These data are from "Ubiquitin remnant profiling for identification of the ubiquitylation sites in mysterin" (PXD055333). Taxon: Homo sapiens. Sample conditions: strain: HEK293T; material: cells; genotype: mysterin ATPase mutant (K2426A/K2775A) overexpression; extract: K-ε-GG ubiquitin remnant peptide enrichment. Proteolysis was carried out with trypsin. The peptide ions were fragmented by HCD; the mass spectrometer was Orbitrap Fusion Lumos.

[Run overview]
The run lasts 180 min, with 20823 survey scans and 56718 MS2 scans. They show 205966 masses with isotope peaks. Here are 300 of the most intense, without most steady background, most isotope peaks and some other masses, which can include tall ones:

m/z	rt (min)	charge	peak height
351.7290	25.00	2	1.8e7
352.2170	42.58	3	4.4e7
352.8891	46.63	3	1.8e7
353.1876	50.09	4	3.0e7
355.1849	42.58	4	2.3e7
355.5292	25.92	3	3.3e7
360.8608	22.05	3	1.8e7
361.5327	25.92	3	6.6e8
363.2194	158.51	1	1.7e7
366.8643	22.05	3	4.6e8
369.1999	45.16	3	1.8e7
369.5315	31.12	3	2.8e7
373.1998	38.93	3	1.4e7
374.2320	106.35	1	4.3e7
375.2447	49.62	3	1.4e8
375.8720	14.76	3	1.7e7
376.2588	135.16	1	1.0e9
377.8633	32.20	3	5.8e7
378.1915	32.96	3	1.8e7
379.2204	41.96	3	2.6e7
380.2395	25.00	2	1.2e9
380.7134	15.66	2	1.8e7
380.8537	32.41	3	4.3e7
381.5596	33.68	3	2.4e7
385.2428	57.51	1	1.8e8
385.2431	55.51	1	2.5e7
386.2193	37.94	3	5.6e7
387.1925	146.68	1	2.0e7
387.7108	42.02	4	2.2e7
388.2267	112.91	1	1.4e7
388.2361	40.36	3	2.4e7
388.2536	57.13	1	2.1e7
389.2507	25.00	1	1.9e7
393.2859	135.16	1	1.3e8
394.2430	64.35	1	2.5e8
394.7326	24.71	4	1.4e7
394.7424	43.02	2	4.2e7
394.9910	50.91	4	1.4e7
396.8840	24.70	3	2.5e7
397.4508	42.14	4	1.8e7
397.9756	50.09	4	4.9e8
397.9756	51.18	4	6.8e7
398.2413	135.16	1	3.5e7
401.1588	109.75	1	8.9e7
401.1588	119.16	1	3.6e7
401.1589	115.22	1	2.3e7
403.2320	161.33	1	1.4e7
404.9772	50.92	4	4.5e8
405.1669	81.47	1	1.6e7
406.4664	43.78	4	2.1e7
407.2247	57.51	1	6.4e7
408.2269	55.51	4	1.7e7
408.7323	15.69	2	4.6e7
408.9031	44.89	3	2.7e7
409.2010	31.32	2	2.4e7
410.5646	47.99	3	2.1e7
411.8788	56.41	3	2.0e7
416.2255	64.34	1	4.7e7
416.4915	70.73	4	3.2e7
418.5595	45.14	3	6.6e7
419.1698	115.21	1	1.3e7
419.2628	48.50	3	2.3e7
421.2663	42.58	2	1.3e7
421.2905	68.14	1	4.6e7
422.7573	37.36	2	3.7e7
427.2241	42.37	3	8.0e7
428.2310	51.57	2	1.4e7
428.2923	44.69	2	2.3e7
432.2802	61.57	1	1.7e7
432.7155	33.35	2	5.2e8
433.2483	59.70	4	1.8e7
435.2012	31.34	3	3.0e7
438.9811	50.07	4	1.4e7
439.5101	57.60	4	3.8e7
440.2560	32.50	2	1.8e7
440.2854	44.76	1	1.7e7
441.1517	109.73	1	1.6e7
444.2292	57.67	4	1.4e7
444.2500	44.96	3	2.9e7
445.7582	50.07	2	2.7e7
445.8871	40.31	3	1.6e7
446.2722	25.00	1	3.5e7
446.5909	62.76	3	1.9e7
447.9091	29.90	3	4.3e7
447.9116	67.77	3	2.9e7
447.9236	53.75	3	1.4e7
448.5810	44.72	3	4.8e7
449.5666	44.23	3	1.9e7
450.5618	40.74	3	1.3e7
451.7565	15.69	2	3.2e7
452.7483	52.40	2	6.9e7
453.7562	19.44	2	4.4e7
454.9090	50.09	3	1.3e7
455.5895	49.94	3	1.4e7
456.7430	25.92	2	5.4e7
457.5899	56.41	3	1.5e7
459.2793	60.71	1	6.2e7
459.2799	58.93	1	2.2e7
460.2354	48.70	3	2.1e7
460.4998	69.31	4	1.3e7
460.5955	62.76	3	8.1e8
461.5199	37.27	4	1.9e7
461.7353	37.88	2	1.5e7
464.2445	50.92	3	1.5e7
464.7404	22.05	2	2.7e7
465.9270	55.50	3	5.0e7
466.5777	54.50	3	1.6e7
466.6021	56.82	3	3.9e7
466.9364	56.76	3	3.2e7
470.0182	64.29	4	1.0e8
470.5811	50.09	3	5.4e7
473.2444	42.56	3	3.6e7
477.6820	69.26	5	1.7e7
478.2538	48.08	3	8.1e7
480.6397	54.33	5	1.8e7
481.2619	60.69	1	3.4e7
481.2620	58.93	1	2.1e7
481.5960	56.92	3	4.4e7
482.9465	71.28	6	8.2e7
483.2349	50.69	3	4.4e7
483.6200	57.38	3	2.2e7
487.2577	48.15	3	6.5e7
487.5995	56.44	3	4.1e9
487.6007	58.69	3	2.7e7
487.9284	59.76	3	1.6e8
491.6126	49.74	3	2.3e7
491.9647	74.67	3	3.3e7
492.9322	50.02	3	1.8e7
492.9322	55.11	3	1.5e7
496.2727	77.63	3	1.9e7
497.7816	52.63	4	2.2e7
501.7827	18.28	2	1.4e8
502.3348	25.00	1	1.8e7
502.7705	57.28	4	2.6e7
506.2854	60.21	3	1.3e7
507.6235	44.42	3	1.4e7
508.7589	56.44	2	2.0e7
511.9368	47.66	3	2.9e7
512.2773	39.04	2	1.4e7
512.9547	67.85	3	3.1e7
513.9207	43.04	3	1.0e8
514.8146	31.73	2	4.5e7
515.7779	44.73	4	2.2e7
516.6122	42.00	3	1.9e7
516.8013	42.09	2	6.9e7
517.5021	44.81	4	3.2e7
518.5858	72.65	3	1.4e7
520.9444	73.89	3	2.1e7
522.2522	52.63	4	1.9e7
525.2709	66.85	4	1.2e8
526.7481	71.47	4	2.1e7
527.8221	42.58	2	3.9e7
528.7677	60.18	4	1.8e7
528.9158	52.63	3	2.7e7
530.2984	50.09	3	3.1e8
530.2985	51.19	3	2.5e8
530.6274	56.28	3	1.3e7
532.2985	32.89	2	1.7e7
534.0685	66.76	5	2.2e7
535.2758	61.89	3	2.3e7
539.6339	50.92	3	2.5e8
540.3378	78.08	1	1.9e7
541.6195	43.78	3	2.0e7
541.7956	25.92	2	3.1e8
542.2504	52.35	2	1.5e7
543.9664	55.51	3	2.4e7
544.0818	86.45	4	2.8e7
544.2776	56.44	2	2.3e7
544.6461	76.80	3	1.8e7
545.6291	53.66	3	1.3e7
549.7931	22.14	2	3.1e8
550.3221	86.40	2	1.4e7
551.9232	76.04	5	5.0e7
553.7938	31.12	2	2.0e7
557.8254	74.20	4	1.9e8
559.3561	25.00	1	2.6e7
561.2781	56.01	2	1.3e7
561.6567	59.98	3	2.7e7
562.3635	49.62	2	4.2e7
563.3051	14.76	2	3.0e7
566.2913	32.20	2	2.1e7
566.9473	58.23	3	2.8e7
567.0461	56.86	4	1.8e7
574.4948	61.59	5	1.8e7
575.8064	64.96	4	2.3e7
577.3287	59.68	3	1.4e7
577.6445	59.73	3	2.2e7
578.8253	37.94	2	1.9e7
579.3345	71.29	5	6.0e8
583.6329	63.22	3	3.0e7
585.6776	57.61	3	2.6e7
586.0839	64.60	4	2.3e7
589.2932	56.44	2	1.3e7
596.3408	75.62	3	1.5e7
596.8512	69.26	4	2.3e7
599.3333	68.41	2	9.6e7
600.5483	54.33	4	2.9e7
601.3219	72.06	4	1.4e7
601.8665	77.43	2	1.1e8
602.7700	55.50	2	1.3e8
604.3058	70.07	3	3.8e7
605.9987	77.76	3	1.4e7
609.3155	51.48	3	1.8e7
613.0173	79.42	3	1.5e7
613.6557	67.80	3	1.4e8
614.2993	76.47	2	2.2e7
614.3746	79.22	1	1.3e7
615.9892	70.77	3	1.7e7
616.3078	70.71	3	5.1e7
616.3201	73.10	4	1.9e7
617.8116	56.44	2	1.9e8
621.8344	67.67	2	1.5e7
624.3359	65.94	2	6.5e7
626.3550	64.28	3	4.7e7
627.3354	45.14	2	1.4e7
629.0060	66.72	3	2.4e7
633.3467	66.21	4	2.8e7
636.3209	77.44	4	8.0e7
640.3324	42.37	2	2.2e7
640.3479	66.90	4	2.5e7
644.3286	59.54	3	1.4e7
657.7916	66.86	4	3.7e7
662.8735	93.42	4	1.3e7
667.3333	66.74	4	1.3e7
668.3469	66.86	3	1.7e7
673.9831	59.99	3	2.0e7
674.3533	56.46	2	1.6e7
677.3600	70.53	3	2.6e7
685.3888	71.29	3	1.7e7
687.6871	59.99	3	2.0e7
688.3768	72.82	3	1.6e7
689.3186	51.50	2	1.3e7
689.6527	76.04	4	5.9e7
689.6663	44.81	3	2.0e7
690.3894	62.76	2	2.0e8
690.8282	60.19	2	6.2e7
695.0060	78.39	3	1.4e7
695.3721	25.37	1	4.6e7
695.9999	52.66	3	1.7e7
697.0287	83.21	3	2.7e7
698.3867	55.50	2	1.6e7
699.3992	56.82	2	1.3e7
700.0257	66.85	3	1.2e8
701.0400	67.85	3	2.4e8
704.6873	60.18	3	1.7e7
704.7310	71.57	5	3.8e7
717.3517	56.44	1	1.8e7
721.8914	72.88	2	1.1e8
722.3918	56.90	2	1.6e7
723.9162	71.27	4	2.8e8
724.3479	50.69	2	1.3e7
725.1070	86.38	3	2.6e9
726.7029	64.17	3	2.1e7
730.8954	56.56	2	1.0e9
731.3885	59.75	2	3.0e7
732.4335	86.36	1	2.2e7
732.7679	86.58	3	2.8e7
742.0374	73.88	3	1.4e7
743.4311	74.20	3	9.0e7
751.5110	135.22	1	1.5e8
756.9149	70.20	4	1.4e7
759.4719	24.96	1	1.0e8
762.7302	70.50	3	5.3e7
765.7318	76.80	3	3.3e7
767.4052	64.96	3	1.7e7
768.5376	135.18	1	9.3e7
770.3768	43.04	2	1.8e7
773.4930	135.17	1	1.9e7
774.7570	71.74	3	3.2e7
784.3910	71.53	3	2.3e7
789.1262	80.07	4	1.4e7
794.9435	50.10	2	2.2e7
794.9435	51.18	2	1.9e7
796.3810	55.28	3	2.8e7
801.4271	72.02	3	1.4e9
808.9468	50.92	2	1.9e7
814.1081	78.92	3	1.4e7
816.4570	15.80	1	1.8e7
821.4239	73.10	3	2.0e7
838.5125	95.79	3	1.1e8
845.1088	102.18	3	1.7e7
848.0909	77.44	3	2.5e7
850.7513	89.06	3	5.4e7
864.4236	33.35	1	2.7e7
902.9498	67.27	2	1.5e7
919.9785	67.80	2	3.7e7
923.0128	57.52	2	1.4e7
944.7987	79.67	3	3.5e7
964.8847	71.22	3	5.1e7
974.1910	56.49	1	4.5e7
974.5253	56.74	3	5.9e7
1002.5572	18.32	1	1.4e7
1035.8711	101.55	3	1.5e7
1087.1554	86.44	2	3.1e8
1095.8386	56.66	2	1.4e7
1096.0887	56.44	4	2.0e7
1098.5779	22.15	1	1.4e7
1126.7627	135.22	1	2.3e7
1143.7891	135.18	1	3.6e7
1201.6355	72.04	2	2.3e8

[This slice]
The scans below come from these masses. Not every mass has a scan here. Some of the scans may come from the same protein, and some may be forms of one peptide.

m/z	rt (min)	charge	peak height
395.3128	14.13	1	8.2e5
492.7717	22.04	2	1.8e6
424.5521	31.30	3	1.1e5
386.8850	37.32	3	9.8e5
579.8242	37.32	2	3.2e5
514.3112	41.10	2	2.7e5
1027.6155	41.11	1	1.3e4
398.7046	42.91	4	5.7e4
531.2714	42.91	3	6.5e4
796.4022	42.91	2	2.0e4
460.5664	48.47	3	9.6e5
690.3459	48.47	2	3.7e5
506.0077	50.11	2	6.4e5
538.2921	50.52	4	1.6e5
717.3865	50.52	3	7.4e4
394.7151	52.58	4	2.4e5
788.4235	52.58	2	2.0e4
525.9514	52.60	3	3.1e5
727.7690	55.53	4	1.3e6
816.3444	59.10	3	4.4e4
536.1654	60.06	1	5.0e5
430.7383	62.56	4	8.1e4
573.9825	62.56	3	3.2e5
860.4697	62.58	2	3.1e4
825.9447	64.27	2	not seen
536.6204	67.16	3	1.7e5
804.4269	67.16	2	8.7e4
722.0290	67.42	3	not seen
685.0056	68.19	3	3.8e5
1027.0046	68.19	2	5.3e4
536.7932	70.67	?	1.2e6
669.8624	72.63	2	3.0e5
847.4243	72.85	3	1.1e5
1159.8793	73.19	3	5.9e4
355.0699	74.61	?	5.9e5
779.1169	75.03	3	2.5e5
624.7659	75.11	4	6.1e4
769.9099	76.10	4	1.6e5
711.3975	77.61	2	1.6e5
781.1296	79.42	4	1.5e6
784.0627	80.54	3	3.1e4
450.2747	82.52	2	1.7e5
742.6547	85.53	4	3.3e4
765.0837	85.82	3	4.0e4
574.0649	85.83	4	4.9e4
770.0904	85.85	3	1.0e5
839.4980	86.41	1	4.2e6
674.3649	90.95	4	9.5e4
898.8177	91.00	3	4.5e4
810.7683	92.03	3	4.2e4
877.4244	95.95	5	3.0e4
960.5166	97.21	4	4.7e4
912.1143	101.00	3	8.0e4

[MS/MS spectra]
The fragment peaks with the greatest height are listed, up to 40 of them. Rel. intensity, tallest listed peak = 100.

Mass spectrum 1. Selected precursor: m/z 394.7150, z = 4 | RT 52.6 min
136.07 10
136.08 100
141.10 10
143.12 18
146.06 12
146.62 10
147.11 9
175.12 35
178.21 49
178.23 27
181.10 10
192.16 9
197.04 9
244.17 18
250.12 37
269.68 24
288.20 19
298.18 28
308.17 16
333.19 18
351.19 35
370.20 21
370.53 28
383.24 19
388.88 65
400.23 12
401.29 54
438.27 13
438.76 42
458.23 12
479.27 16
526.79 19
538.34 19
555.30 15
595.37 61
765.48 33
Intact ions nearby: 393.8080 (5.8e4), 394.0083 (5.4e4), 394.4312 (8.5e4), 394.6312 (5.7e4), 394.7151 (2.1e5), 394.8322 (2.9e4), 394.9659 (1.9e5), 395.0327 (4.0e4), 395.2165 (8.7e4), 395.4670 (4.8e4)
Proposed sequence: NYYK[GG]QGIGHLLR (prob. 0.99)
Source protein: Spartin (SPART, Q8N0X7)
Peak annotations: 136.08 = imm. Y | 175.12 = y1 | 250.12 = a2 | 269.68 = y4^2+ | 288.20 = y2 | 298.18 = y5^2+ | 308.17 = internal IGH | 383.24 = y7^2+ | 401.29 = y3 | 438.76 = y8-NH3^2+ | 538.34 = y4 | 595.37 = y5 | 765.48 = y7

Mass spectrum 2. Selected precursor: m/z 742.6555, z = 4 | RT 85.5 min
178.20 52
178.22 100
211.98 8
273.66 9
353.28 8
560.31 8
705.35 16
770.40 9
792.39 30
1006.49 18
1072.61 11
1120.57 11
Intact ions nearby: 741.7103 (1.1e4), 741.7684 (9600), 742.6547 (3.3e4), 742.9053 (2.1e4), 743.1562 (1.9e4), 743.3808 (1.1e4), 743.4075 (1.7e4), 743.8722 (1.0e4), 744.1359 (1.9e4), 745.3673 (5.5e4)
Proposed sequence: IK[GG]VPTQIIWGKQDQVLDVSGADMLAK (prob. 0.40); alternatively IKVPTQIIWGK[GG]QDQVLDVSGADMLAK (prob. 0.20); alternatively none of these (prob. 0.40)
Source protein: Monoacylglycerol lipase ABHD6 (ABHD6, Q9BV23), if the peptide is right
Peak annotations, taking the likeliest candidate: 705.35 = y7 | 792.39 = y8 | 1006.49 = y10

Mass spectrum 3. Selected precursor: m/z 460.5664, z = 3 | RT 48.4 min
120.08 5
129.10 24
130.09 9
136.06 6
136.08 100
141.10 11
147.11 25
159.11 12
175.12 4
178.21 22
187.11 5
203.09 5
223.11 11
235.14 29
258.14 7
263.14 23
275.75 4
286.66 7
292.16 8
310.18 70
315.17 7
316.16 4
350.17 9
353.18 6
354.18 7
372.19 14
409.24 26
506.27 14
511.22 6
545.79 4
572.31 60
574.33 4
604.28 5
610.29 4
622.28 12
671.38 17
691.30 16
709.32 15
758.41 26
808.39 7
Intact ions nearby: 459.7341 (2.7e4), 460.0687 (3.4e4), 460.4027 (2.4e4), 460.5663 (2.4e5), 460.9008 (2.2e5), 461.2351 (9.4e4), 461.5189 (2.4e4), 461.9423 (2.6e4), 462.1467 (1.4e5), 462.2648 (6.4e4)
Proposed sequence: K[GG]ESYSVYVYK (prob. 0.99)
Source protein: Histone H2B type 1-D (H2BC5, P58876) (or a close relative)
Peak annotations: 129.10 = y1-H2O | 130.09 = y1-NH3 | 136.08 = imm. Y | 147.11 = y1 | 159.11 = internal SV-CO | 187.11 = internal SV | 235.14 = internal VY-CO | 263.14 = internal VY | 286.66 = y4^2+ | 292.16 = y2-H2O | 310.18 = y2 | 350.17 = internal YSV | 354.18 = b2-H2O | 372.19 = b2 | 409.24 = y3 | 572.31 = y4 | 604.28 = b4-H2O | 622.28 = b4 | 671.38 = y5 | 691.30 = b5-H2O | 709.32 = b5 | 758.41 = y6 | 808.39 = b6

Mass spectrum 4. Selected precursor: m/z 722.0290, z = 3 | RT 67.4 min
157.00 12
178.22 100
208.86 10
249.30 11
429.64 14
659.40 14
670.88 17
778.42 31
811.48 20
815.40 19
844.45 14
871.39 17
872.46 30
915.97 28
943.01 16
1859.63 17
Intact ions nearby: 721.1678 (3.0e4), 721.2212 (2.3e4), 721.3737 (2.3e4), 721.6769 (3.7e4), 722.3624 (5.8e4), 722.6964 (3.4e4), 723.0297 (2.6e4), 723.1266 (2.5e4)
Proposed sequence: ADFSGMSQTDLSLSK[GG]VVHK (prob. 0.65); alternatively ADFSGMSQTDLSLSKVVHK[GG] (prob. 0.20)
Source protein: Serpin B6 (SERPINB6, P35237)
Peak annotations, taking the likeliest candidate: 670.88 = y11^2+ | 778.42 = y13^2+ | 811.48 = y6 | 872.46 = y15^2+ | 915.97 = y16^2+

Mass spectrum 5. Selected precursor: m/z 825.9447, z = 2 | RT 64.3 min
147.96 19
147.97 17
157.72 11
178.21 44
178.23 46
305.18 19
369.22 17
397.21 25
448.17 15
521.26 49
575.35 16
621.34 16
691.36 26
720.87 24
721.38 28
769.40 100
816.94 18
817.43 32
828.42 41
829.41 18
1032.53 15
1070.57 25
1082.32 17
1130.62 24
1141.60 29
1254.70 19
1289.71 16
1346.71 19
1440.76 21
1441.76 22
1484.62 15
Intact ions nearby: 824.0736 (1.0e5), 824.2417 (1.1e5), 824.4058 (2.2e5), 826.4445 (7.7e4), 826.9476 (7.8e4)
Proposed sequence: LPGELAK[GG]HAVSEGTK (prob. 0.99)
Source protein: Histone H2B type 1-D (H2BC5, P58876) (or a close relative)
Peak annotations: 305.18 = y3 | 397.21 = b4 | 521.26 = y5 | 691.36 = y7 | 720.87 = y13^2+ | 721.38 = y13^2+ M+1 | 769.40 = y14^2+ | 816.94 = p-H2O^2+ | 817.43 = p-NH3^2+ | 828.42 = y8 | 1070.57 = y9 | 1130.62 = b10 | 1141.60 = y10 | 1254.70 = y11 | 1346.71 = b12 | 1440.76 = y13 | 1441.76 = y13 M+1

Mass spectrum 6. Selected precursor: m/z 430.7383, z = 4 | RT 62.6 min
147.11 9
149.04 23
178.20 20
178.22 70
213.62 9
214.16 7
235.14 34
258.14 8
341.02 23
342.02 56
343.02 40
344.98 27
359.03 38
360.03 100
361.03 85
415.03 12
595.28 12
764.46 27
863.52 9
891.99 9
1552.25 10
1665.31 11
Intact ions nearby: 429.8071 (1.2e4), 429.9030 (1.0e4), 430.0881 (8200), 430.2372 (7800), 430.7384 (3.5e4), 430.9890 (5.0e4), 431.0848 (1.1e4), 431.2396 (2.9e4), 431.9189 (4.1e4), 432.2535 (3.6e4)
Proposed sequence: KESYSVYVYK[GG]VLK (prob. 0.85); alternatively KESYSVYVYKVLK[GG] (prob. 0.05)
Source protein: Histone H2B type 1-D (H2BC5, P58876) (or a close relative)
Peak annotations, taking the likeliest candidate: 147.11 = y1 | 258.14 = b2 | 595.28 = b5 | 764.46 = y5 | 863.52 = y6

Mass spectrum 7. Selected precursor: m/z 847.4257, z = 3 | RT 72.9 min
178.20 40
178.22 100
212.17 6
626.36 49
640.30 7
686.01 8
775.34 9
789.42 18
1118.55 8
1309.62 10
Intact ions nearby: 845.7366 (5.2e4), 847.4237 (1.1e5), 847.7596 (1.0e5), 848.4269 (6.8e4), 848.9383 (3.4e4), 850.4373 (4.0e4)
Proposed sequence: SEFYK[GG]HIVLSGGSTMYPGLPSR (prob. 0.60); alternatively none of these (prob. 0.40)
Source protein: Actin-related protein 2 (ACTR2, P61160), if the peptide is right
Peak annotations: 626.36 = y6 | 789.42 = y7 | 1118.55 = b8 | 1309.62 = y13

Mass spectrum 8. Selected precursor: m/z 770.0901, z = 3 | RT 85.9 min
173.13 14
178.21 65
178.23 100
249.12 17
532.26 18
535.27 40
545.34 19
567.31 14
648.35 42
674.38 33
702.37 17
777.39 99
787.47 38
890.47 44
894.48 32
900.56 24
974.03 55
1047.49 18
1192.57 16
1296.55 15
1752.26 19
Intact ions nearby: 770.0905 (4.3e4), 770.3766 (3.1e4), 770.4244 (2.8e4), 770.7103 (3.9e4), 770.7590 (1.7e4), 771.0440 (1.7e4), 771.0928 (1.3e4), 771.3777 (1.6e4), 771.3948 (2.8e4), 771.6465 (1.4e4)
Proposed sequence: FTIPLSGYGGTSNLILEGVK[GG]K (prob. 0.80); alternatively FTIPLSGYGGTSNLILEGVKK[GG] (prob. 0.10)
Source protein: Centrosomal protein of 192 kDa (CEP192, Q8TEP8)
Peak annotations, taking the likeliest candidate: 249.12 = b2 | 545.34 = y4 | 674.38 = y5 | 787.47 = y6 | 900.56 = y7 | 974.03 = y18^2+

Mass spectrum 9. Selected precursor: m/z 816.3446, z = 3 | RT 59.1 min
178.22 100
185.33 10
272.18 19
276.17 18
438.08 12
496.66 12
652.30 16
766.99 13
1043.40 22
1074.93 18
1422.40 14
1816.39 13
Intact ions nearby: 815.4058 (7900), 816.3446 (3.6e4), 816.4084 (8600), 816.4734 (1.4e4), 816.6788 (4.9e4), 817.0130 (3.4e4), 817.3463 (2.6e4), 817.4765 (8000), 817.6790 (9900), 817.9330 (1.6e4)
Proposed sequence: LWDEASTC[Carbamidomethyl]AQK[GG]C[Carbamidomethyl]C[Carbamidomethyl]AFNDTR (prob. 0.60); alternatively none of these (prob. 0.40)
Source protein: Cell division cycle protein 23 homolog (CDC23, Q9UJX2), if the peptide is right
Peak annotations: 272.18 = a2 | 276.17 = y2 | 652.30 = y5 | 1043.40 = y8

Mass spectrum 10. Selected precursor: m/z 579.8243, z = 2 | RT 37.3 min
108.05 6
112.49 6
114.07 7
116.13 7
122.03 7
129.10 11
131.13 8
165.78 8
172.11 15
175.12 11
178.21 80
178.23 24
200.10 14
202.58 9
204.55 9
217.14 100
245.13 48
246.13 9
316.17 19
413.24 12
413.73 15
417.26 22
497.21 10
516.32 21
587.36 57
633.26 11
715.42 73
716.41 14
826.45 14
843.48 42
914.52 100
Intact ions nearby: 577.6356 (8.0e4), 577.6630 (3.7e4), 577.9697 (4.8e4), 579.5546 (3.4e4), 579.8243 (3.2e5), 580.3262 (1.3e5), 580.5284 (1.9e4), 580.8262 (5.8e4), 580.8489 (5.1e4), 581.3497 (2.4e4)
Proposed sequence: MLAQQAVK[GG]R (prob. 0.99)
Source protein: Dolichyl-diphosphooligosaccharide--protein glycosyltransferase subunit 2 (RPN2, P04844)
Peak annotations: 175.12 = y1 | 200.10 = internal AQ | 217.14 = a2 | 245.13 = b2 | 316.17 = b3 | 413.73 = y6-NH3^2+ | 417.26 = y2 | 516.32 = y3 | 587.36 = y4 | 715.42 = y5 | 826.45 = y6-NH3 | 843.48 = y6 | 914.52 = y7

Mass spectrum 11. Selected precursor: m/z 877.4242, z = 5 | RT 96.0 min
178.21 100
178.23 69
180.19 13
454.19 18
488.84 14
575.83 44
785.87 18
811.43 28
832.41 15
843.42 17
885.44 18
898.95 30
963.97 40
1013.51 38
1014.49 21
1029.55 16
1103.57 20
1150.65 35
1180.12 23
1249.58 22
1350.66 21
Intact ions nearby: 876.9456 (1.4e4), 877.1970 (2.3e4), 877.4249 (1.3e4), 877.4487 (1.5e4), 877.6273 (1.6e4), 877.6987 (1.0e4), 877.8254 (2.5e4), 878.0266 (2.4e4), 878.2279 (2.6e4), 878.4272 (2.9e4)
Proposed sequence: QDQVLDVSGADMLAK[GG]SIANC[Carbamidomethyl]QVELLENC[Carbamidomethyl]GHSVVMERPR (prob. 0.60); alternatively none of these (prob. 0.40)
Source protein: Monoacylglycerol lipase ABHD6 (ABHD6, Q9BV23), if the peptide is right
Peak annotations: 454.19 = b4-NH3 | 785.87 = y13^2+ | 843.42 = b15^2+ | 885.44 = b8 | 898.95 = y15^2+ | 1013.51 = b10 | 1249.58 = y21^2+ | 1350.66 = b24^2+

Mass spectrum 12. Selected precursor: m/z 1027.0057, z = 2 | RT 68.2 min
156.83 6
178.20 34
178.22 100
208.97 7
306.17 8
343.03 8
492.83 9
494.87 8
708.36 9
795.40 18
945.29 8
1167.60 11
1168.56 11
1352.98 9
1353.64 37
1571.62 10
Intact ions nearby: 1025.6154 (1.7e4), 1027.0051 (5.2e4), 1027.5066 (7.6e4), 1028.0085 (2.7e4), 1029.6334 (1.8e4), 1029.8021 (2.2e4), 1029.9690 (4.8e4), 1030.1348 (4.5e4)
Proposed sequence: ITNEK[GG]GEC[Carbamidomethyl]IVSDFTIGR (prob. 0.90)
Source protein: Nuclear pore complex protein Nup98-Nup96 (NUP98, P52948)
Peak annotations: 708.36 = y6 | 795.40 = y7 | 1167.60 = y10 | 1353.64 = y12

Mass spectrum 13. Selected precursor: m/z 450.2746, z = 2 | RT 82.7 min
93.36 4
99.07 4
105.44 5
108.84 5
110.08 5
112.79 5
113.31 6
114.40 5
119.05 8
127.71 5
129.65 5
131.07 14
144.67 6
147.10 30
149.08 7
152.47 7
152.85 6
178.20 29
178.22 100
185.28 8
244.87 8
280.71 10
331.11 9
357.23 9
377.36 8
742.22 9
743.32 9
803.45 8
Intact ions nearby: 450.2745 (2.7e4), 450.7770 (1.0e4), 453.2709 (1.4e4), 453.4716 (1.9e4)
Proposed sequence: unidentified

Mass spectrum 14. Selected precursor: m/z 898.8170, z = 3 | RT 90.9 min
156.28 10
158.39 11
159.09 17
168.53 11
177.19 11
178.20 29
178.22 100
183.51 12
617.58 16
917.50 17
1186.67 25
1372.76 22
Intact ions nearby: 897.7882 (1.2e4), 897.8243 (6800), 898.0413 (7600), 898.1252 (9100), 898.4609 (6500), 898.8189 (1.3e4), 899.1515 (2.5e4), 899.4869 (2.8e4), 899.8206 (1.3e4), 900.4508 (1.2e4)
Proposed sequence: VAHNILSGASWVSWGLVK[GG]GAEITGK (prob. 0.55); alternatively none of these (prob. 0.45)
Source protein: Spartin (SPART, Q8N0X7), if the peptide is right
Peak annotations: 159.09 = imm. W | 917.50 = y8 | 1186.67 = y11 | 1372.76 = y12

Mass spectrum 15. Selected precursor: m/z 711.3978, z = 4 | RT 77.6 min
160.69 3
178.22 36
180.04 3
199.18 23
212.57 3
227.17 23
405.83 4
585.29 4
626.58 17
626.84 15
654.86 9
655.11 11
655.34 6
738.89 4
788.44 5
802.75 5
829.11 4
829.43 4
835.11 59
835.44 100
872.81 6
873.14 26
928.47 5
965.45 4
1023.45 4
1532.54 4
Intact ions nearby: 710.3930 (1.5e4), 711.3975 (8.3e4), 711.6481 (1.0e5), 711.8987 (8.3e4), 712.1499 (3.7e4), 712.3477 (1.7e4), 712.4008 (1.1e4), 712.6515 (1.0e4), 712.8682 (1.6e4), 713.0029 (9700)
Proposed sequence: LLLPGELAKHAVSEGTKAVTK[GG]YTSSK (prob. 0.50); alternatively none of these (prob. 0.50)
Source protein: Histone H2B type 1-D (H2BC5, P58876) (or a close relative), if the peptide is right
Peak annotations: 199.18 = a2 | 227.17 = b2 | 585.29 = y5 | 626.58 = y23^4+ | 626.84 = y23^4+ M+1 | 654.86 = y24^4+ | 655.11 = y24^4+ M+1 | 802.75 = y22^3+ | 835.11 = y23^3+ | 835.44 = y23^3+ M+1 | 872.81 = y24^3+ | 928.47 = y7

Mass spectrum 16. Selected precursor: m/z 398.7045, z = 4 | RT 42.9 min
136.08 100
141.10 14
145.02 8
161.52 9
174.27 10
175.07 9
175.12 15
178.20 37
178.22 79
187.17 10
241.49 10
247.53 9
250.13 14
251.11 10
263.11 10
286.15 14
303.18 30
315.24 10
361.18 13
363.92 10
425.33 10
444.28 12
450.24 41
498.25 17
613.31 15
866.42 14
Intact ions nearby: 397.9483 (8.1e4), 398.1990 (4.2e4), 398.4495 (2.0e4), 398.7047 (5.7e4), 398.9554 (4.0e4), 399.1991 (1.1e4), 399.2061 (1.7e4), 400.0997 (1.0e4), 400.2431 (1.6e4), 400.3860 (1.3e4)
Proposed sequence: SQHEK[GG]AALYFQR (prob. 0.90)
Source protein: Cell division cycle protein 23 homolog (CDC23, Q9UJX2)
Peak annotations: 136.08 = imm. Y | 175.12 = y1 | 286.15 = y2-NH3 | 303.18 = y2 | 450.24 = y3 | 613.31 = y4

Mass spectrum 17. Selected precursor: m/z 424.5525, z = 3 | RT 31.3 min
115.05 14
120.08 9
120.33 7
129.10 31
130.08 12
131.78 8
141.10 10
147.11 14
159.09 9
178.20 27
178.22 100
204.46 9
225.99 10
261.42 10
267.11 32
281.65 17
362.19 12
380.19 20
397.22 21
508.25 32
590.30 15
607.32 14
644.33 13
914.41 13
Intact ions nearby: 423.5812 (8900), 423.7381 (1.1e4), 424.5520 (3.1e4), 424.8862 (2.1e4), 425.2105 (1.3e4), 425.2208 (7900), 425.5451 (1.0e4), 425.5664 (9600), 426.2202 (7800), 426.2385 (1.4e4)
Proposed sequence: HELQVEM[Oxidation]K[GG]K (prob. 0.99)
Source protein: Protein diaphanous homolog 1 (DIAPH1, O60610)
Peak annotations: 129.10 = y1-H2O | 130.08 = y1-NH3 | 147.11 = y1 | 267.11 = b2 | 362.19 = b3-H2O | 380.19 = b3 | 508.25 = b4 | 590.30 = b5-NH3 | 607.32 = b5

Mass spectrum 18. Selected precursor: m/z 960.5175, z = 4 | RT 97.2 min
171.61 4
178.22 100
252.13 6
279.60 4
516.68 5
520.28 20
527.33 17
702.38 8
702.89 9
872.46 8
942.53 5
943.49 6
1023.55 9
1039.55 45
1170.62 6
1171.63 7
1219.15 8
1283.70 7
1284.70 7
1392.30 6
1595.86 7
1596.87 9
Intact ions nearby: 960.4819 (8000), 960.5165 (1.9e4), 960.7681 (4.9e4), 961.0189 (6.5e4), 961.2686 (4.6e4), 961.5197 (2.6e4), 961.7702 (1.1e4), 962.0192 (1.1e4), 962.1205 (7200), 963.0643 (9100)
Proposed sequence: DLPALRDELFLQLAK[GG]QTSGPAGPPGLPATQDPAALR (prob. 0.60); alternatively none of these (prob. 0.40)
Source protein: Pleckstrin homology domain-containing family H member 3 (PLEKHH3, Q7Z736), if the peptide is right
Peak annotations: 171.61 = y3-NH3^2+ | 252.13 = internal GPP | 520.28 = y10^2+ | 527.33 = y5 | 702.38 = y14^2+ | 702.89 = y14^2+ M+1 | 1023.55 = b9 | 1039.55 = y10 | 1170.62 = b10 | 1171.63 = b10 M+1 | 1283.70 = b11 | 1284.70 = b11 M+1

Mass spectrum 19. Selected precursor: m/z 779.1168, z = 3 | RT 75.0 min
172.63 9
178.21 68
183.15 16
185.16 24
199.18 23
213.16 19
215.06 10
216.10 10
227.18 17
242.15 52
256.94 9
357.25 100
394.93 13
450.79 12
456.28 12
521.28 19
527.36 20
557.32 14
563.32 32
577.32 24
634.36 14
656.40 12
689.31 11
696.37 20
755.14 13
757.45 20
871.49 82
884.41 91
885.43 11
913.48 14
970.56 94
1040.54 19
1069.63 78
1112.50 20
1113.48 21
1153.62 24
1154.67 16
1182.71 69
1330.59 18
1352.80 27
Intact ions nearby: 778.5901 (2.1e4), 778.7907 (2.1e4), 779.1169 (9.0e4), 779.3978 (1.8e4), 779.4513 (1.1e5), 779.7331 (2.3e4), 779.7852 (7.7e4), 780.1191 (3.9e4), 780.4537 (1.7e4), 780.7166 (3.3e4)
Proposed sequence: LQSQK[GG]GVQGIIVVNTEGIPIK (prob. 0.99)
Source protein: Dynein light chain roadblock-type 1 (DYNLRB1, Q9NP97)
Peak annotations: 185.16 = internal IV-CO | 199.18 = internal II-CO | 213.16 = internal IV | 216.10 = internal QS | 227.18 = internal II | 242.15 = b2 | 357.25 = y3 | 527.36 = y5 | 577.32 = b10^2+ | 656.40 = y6 | 757.45 = y7 | 871.49 = y8 | 970.56 = y9 | 1040.54 = b9 | 1069.63 = y10 | 1182.71 = y11

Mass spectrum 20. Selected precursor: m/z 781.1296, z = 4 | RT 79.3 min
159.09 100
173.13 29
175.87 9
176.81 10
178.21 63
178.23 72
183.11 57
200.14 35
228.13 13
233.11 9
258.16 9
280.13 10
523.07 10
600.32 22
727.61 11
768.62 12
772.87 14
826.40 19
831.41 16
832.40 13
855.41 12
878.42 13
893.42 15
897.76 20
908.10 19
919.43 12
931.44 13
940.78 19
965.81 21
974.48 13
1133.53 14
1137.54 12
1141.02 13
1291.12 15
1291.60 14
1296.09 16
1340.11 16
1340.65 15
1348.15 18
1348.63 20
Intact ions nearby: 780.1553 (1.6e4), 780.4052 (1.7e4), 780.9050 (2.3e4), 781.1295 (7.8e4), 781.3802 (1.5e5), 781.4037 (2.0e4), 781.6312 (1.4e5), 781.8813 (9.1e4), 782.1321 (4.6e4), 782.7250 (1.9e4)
Proposed sequence: not identified

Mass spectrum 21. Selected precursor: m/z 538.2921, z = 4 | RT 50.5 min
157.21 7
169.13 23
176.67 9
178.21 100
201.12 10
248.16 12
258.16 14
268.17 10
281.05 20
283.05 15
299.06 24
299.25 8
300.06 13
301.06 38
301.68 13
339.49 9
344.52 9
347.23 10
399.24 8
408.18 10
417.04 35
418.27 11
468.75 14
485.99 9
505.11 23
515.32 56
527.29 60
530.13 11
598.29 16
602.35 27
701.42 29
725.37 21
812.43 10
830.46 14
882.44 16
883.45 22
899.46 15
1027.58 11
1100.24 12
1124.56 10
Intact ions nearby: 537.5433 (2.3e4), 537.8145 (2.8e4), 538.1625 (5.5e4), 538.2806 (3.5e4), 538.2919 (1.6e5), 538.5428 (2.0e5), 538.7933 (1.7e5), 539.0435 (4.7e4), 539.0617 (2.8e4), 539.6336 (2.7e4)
Proposed sequence: ERIQPEEK[GG]PVEVSPAVTK (prob. 0.99)
Source protein: Spartin (SPART, Q8N0X7)
Peak annotations: 201.12 = y4-NH3^2+ | 248.16 = y2 | 258.16 = y5^2+ | 301.68 = y6^2+ | 347.23 = y3 | 418.27 = y4 | 515.32 = y5 | 527.29 = b4 | 602.35 = y6 | 701.42 = y7 | 725.37 = b11^2+ | 812.43 = y14^2+ | 830.46 = y8 | 882.44 = b7 | 1124.56 = b8

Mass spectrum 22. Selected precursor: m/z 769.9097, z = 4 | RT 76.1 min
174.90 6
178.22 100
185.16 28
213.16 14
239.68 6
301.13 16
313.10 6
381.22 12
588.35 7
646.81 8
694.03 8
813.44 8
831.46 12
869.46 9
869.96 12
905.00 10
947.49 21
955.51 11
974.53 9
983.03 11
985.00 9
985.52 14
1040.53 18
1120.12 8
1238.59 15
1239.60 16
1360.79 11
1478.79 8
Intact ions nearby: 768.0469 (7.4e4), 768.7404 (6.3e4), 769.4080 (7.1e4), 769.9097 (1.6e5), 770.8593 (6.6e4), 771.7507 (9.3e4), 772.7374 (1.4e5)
Proposed sequence: none found

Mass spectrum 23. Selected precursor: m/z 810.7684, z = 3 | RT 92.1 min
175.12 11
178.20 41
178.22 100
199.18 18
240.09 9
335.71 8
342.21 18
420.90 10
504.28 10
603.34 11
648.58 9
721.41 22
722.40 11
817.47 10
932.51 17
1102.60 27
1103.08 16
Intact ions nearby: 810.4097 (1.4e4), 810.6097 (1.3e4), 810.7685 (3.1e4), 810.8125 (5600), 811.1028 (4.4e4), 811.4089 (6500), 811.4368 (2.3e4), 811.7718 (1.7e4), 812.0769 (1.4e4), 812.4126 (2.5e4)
Proposed sequence: LLDYLQENPK[GG]GLDTLVESIR (prob. 0.90)
Source protein: B-cell lymphoma/leukemia 10 (BCL10, O95999)
Peak annotations: 175.12 = y1 | 199.18 = a2 | 342.21 = b3 | 504.28 = y4 | 603.34 = y5 | 721.41 = y12^2+ | 817.47 = y7 | 932.51 = y8 | 1102.60 = y10

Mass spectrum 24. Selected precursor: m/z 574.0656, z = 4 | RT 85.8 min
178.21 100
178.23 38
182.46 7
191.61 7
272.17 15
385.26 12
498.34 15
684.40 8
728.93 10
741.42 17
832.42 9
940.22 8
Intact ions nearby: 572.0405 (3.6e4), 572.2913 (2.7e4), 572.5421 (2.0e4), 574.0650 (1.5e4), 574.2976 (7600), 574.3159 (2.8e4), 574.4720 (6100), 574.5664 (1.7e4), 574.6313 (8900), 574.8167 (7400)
Proposed sequence: LPSFELLHK[GG]EMLGGEIIPR (prob. 0.90)
Source protein: DNA damage-binding protein 1 (DDB1, Q16531)
Peak annotations: 272.17 = y2 | 385.26 = y3 | 498.34 = y4 | 684.40 = y6 | 741.42 = y7

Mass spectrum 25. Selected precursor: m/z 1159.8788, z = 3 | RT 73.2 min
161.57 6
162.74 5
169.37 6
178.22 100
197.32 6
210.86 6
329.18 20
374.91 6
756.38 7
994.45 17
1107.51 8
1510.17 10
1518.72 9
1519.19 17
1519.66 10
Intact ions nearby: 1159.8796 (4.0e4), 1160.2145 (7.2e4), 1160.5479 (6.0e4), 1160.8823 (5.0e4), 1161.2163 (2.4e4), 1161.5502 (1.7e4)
Proposed sequence: ISGAIGPC[Carbamidomethyl]VSLNSK[GG]GPC[Carbamidomethyl]VSENEIGTGGTC[Carbamidomethyl]QWK (prob. 0.60); alternatively none of these (prob. 0.40)
Source protein: Protein transport protein Sec23A (SEC23A, Q15436), if the peptide is right
Peak annotations: 329.18 = b4 | 756.38 = b8 | 994.45 = y9 | 1107.51 = y10 | 1510.17 = y27-NH3^2+

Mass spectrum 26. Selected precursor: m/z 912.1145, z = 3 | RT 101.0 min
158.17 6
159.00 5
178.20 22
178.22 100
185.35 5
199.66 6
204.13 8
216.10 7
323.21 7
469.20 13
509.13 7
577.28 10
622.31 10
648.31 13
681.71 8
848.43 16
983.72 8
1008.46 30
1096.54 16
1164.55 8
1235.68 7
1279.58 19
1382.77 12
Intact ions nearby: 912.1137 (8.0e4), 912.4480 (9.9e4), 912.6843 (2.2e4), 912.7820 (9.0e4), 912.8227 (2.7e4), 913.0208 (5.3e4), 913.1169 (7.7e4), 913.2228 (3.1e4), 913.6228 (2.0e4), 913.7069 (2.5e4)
Proposed sequence: [Gln->pyro-Glu]-QATGGAAK[GG]VSQFLVDGVC[Carbamidomethyl]TVANC[Carbamidomethyl]VGK (prob. 0.90)
Source protein: Spartin (SPART, Q8N0X7)
Peak annotations: 204.13 = y2 | 216.10 = internal SQ | 469.20 = b6 | 577.28 = y5 | 622.31 = b12^2+ | 648.31 = y6 | 848.43 = y8 | 1008.46 = y9 | 1096.54 = b11 | 1164.55 = y11 | 1279.58 = y12

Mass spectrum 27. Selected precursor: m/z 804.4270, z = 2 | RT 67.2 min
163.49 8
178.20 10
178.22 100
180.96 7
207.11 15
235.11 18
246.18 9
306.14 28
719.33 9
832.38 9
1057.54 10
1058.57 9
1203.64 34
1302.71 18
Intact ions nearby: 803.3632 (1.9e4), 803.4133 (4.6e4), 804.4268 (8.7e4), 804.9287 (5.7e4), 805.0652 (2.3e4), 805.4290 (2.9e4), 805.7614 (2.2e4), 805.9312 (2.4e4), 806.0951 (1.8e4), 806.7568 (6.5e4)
Proposed sequence: AYAVGDVEK[GG]MALVK (prob. 0.90)
Source protein: Cell division cycle protein 23 homolog (CDC23, Q9UJX2)
Peak annotations: 207.11 = a2 | 235.11 = b2 | 246.18 = y2 | 306.14 = b3 | 1203.64 = y10 | 1302.71 = y11

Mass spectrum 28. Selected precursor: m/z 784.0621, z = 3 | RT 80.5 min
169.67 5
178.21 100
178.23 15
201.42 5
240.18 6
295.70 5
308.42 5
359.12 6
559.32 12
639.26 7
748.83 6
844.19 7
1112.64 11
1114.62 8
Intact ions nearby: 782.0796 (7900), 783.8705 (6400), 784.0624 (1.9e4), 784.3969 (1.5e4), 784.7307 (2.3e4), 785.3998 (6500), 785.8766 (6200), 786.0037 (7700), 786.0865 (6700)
Proposed sequence: GLSC[Carbamidomethyl]LVSYQDDPLTK[GG]GVDLR (prob. 0.60); alternatively none of these (prob. 0.40)
Source protein: Signal transducer and activator of transcription 2 (STAT2, P52630), if the peptide is right
Peak annotations: 559.32 = y5 | 1112.64 = y9

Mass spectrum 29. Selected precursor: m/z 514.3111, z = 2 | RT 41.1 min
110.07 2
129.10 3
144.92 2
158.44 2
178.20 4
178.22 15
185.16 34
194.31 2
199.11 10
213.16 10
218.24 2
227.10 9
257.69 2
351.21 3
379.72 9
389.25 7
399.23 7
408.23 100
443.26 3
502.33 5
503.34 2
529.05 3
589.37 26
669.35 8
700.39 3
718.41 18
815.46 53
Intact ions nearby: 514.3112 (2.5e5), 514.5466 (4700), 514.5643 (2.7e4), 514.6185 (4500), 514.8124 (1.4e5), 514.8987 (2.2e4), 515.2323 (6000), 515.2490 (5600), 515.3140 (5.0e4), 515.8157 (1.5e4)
Proposed sequence: LVPESLK[GG]K (prob. 0.95)
Source protein: Spartin (SPART, Q8N0X7)
Peak annotations: 129.10 = y1-H2O | 185.16 = a2 | 199.11 = internal PE-CO | 213.16 = b2 | 227.10 = internal PE | 389.25 = y2 | 399.23 = y6-H2O^2+ | 408.23 = y6^2+ | 443.26 = internal SLK[GG] | 502.33 = y3 | 589.37 = y4 | 669.35 = internal PESLK[GG] | 718.41 = y5 | 815.46 = y6

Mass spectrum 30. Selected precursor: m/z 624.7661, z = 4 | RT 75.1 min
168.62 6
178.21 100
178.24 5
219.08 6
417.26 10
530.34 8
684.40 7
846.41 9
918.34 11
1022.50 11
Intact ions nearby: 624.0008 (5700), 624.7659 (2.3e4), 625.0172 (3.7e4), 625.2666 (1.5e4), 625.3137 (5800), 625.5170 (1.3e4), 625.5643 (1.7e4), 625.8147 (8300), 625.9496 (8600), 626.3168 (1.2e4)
Proposed sequence: SPC[Carbamidomethyl]GDC[Carbamidomethyl]EGFDVHIMDDMIK[GG]R (prob. 0.60); alternatively none of these (prob. 0.40)
Source protein: Protein arginine N-methyltransferase 7 (PRMT7, Q9NVM4), if the peptide is right
Peak annotations: 417.26 = y2 | 530.34 = y3 | 918.34 = b16^2+

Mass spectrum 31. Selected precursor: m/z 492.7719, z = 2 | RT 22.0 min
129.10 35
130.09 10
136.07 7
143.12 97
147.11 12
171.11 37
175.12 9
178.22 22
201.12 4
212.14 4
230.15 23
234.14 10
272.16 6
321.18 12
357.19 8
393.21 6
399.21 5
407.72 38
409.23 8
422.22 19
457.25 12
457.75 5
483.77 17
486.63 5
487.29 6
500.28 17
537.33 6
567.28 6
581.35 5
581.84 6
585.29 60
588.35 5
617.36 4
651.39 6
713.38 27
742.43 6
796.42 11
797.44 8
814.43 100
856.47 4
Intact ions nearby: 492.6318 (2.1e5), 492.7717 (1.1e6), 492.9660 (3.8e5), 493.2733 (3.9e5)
Proposed sequence: AVTKYTSSK (prob. 0.99)
Source protein: Histone H2B type 1-D (H2BC5, P58876) (or a close relative)
Peak annotations: 129.10 = y1-H2O | 130.09 = y1-NH3 | 136.07 = imm. Y | 143.12 = a2 | 147.11 = y1 | 171.11 = b2 | 201.12 = internal VT | 212.14 = internal TK-H2O | 230.15 = internal TK | 234.14 = y2 | 272.16 = b3 | 321.18 = y3 | 357.19 = y6^2+ | 393.21 = internal TKY | 407.72 = y7^2+ | 422.22 = y4 | 457.25 = y8^2+ | 483.77 = p-H2O^2+ | 567.28 = y5-H2O | 585.29 = y5 | 713.38 = y6 | 796.42 = y7-H2O | 814.43 = y7

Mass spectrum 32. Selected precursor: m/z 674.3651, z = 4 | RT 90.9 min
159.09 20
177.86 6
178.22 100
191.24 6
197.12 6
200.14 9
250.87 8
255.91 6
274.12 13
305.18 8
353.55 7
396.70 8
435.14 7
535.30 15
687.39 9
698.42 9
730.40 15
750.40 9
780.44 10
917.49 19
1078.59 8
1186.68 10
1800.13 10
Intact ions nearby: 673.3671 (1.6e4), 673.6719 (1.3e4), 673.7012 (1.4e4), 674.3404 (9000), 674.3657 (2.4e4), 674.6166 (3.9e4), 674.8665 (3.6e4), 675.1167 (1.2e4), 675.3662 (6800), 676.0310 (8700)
Proposed sequence: VAHNILSGASWVSWGLVK[GG]GAEITGK (prob. 0.60); alternatively none of these (prob. 0.40)
Source protein: Spartin (SPART, Q8N0X7), if the peptide is right
Peak annotations: 159.09 = imm. W | 305.18 = y3 | 535.30 = b5 | 730.40 = y13^2+ | 1186.68 = y11

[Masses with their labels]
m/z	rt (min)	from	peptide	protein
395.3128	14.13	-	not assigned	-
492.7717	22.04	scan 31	AVTKYTSSK	H2BC5 (or a close relative)
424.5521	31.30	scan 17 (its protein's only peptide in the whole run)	HELQVEM[Oxidation]K[GG]K	DIAPH1 (rests on one peptide)
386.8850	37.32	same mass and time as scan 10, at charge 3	MLAQQAVK[GG]R	RPN2
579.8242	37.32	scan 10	MLAQQAVK[GG]R	RPN2
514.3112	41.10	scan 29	LVPESLK[GG]K	SPART
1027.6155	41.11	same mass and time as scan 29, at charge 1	LVPESLK[GG]K	SPART
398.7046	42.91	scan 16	SQHEK[GG]AALYFQR	CDC23
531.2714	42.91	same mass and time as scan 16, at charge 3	SQHEK[GG]AALYFQR	CDC23
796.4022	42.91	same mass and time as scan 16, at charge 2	SQHEK[GG]AALYFQR	CDC23
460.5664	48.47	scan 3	K[GG]ESYSVYVYK	H2BC5 (or a close relative)
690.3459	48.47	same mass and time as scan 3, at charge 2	K[GG]ESYSVYVYK	H2BC5 (or a close relative)
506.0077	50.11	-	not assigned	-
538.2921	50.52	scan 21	ERIQPEEK[GG]PVEVSPAVTK	SPART
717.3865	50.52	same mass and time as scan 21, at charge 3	ERIQPEEK[GG]PVEVSPAVTK	SPART
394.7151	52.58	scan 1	NYYK[GG]QGIGHLLR	SPART
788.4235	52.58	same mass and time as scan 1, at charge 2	NYYK[GG]QGIGHLLR	SPART
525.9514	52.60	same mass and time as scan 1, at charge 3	NYYK[GG]QGIGHLLR	SPART
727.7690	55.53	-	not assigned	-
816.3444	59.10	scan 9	LWDEASTC[Carbamidomethyl]AQK[GG]C[Carbamidomethyl]C[Carbamidomethyl]AFNDTR (uncertain)	CDC23, if the peptide is right
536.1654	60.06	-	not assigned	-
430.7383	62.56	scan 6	KESYSVYVYK[GG]VLK (site uncertain)	H2BC5 (or a close relative)
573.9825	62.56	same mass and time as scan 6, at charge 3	KESYSVYVYK[GG]VLK (site uncertain)	H2BC5 (or a close relative)
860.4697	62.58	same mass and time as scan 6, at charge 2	KESYSVYVYK[GG]VLK (site uncertain)	H2BC5 (or a close relative)
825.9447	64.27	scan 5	LPGELAK[GG]HAVSEGTK	H2BC5 (or a close relative)
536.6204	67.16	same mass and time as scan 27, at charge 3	AYAVGDVEK[GG]MALVK	CDC23
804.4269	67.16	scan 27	AYAVGDVEK[GG]MALVK	CDC23
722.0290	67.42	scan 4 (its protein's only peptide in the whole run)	ADFSGMSQTDLSLSK[GG]VVHK (site uncertain)	SERPINB6 (rests on one peptide)
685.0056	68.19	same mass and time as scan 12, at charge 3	ITNEK[GG]GEC[Carbamidomethyl]IVSDFTIGR	NUP98
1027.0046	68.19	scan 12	ITNEK[GG]GEC[Carbamidomethyl]IVSDFTIGR	NUP98
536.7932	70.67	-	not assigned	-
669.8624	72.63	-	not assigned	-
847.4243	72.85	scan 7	SEFYK[GG]HIVLSGGSTMYPGLPSR (uncertain)	ACTR2, if the peptide is right
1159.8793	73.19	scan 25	ISGAIGPC[Carbamidomethyl]VSLNSK[GG]GPC[Carbamidomethyl]VSENEIGTGGTC[Carbamidomethyl]QWK (uncertain)	SEC23A, if the peptide is right
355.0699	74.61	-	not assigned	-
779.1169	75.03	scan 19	LQSQK[GG]GVQGIIVVNTEGIPIK	DYNLRB1
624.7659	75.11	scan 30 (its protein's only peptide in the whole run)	SPC[Carbamidomethyl]GDC[Carbamidomethyl]EGFDVHIMDDMIK[GG]R (uncertain)	PRMT7, if the peptide is right (rests on one peptide)
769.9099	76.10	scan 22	not assigned	-
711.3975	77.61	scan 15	LLLPGELAKHAVSEGTKAVTK[GG]YTSSK (uncertain)	H2BC5 (or a close relative), if the peptide is right
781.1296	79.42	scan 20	not assigned	-
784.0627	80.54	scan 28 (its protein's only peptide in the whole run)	GLSC[Carbamidomethyl]LVSYQDDPLTK[GG]GVDLR (uncertain)	STAT2, if the peptide is right (rests on one peptide)
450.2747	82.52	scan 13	not assigned	-
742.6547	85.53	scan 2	IK[GG]VPTQIIWGKQDQVLDVSGADMLAK (only a guess)	ABHD6, if the peptide is right
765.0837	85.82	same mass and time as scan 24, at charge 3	LPSFELLHK[GG]EMLGGEIIPR	DDB1
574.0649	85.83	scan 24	LPSFELLHK[GG]EMLGGEIIPR	DDB1
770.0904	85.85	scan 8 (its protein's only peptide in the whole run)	FTIPLSGYGGTSNLILEGVK[GG]K (site uncertain)	CEP192 (rests on one peptide)
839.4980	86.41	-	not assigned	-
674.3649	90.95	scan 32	VAHNILSGASWVSWGLVK[GG]GAEITGK (uncertain)	SPART, if the peptide is right
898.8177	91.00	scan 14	VAHNILSGASWVSWGLVK[GG]GAEITGK (uncertain)	SPART, if the peptide is right
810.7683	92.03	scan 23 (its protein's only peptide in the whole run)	LLDYLQENPK[GG]GLDTLVESIR	BCL10 (rests on one peptide)
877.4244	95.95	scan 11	QDQVLDVSGADMLAK[GG]SIANC[Carbamidomethyl]QVELLENC[Carbamidomethyl]GHSVVMERPR (uncertain)	ABHD6, if the peptide is right
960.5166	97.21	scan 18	DLPALRDELFLQLAK[GG]QTSGPAGPPGLPATQDPAALR (uncertain)	PLEKHH3, if the peptide is right
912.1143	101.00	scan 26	[Gln->pyro-Glu]-QATGGAAK[GG]VSQFLVDGVC[Carbamidomethyl]TVANC[Carbamidomethyl]VGK	SPART

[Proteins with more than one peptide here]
- Scans 1, 21, 26 and 29: 4 peptides of Spartin (SPART, Q8N0X7). These scans cover residues 44-55, 458-475, 482-507 and 520-527 of its 666 residues. Scans 14 and 32 may belong here too.
- Scans 3, 5, 6 and 31: 4 peptides of Histone H2B type 1-D (H2BC5, P58876). These scans cover residues 35-47 and 103-126 of its 126 residues. Each could also come from a close relative. Scan 15 may belong here too.
- Scans 16 and 27: 2 peptides of Cell division cycle protein 23 homolog (CDC23, Q9UJX2). These scans cover residues 345-356 and 459-472 of its 597 residues. Scan 9 may belong here too.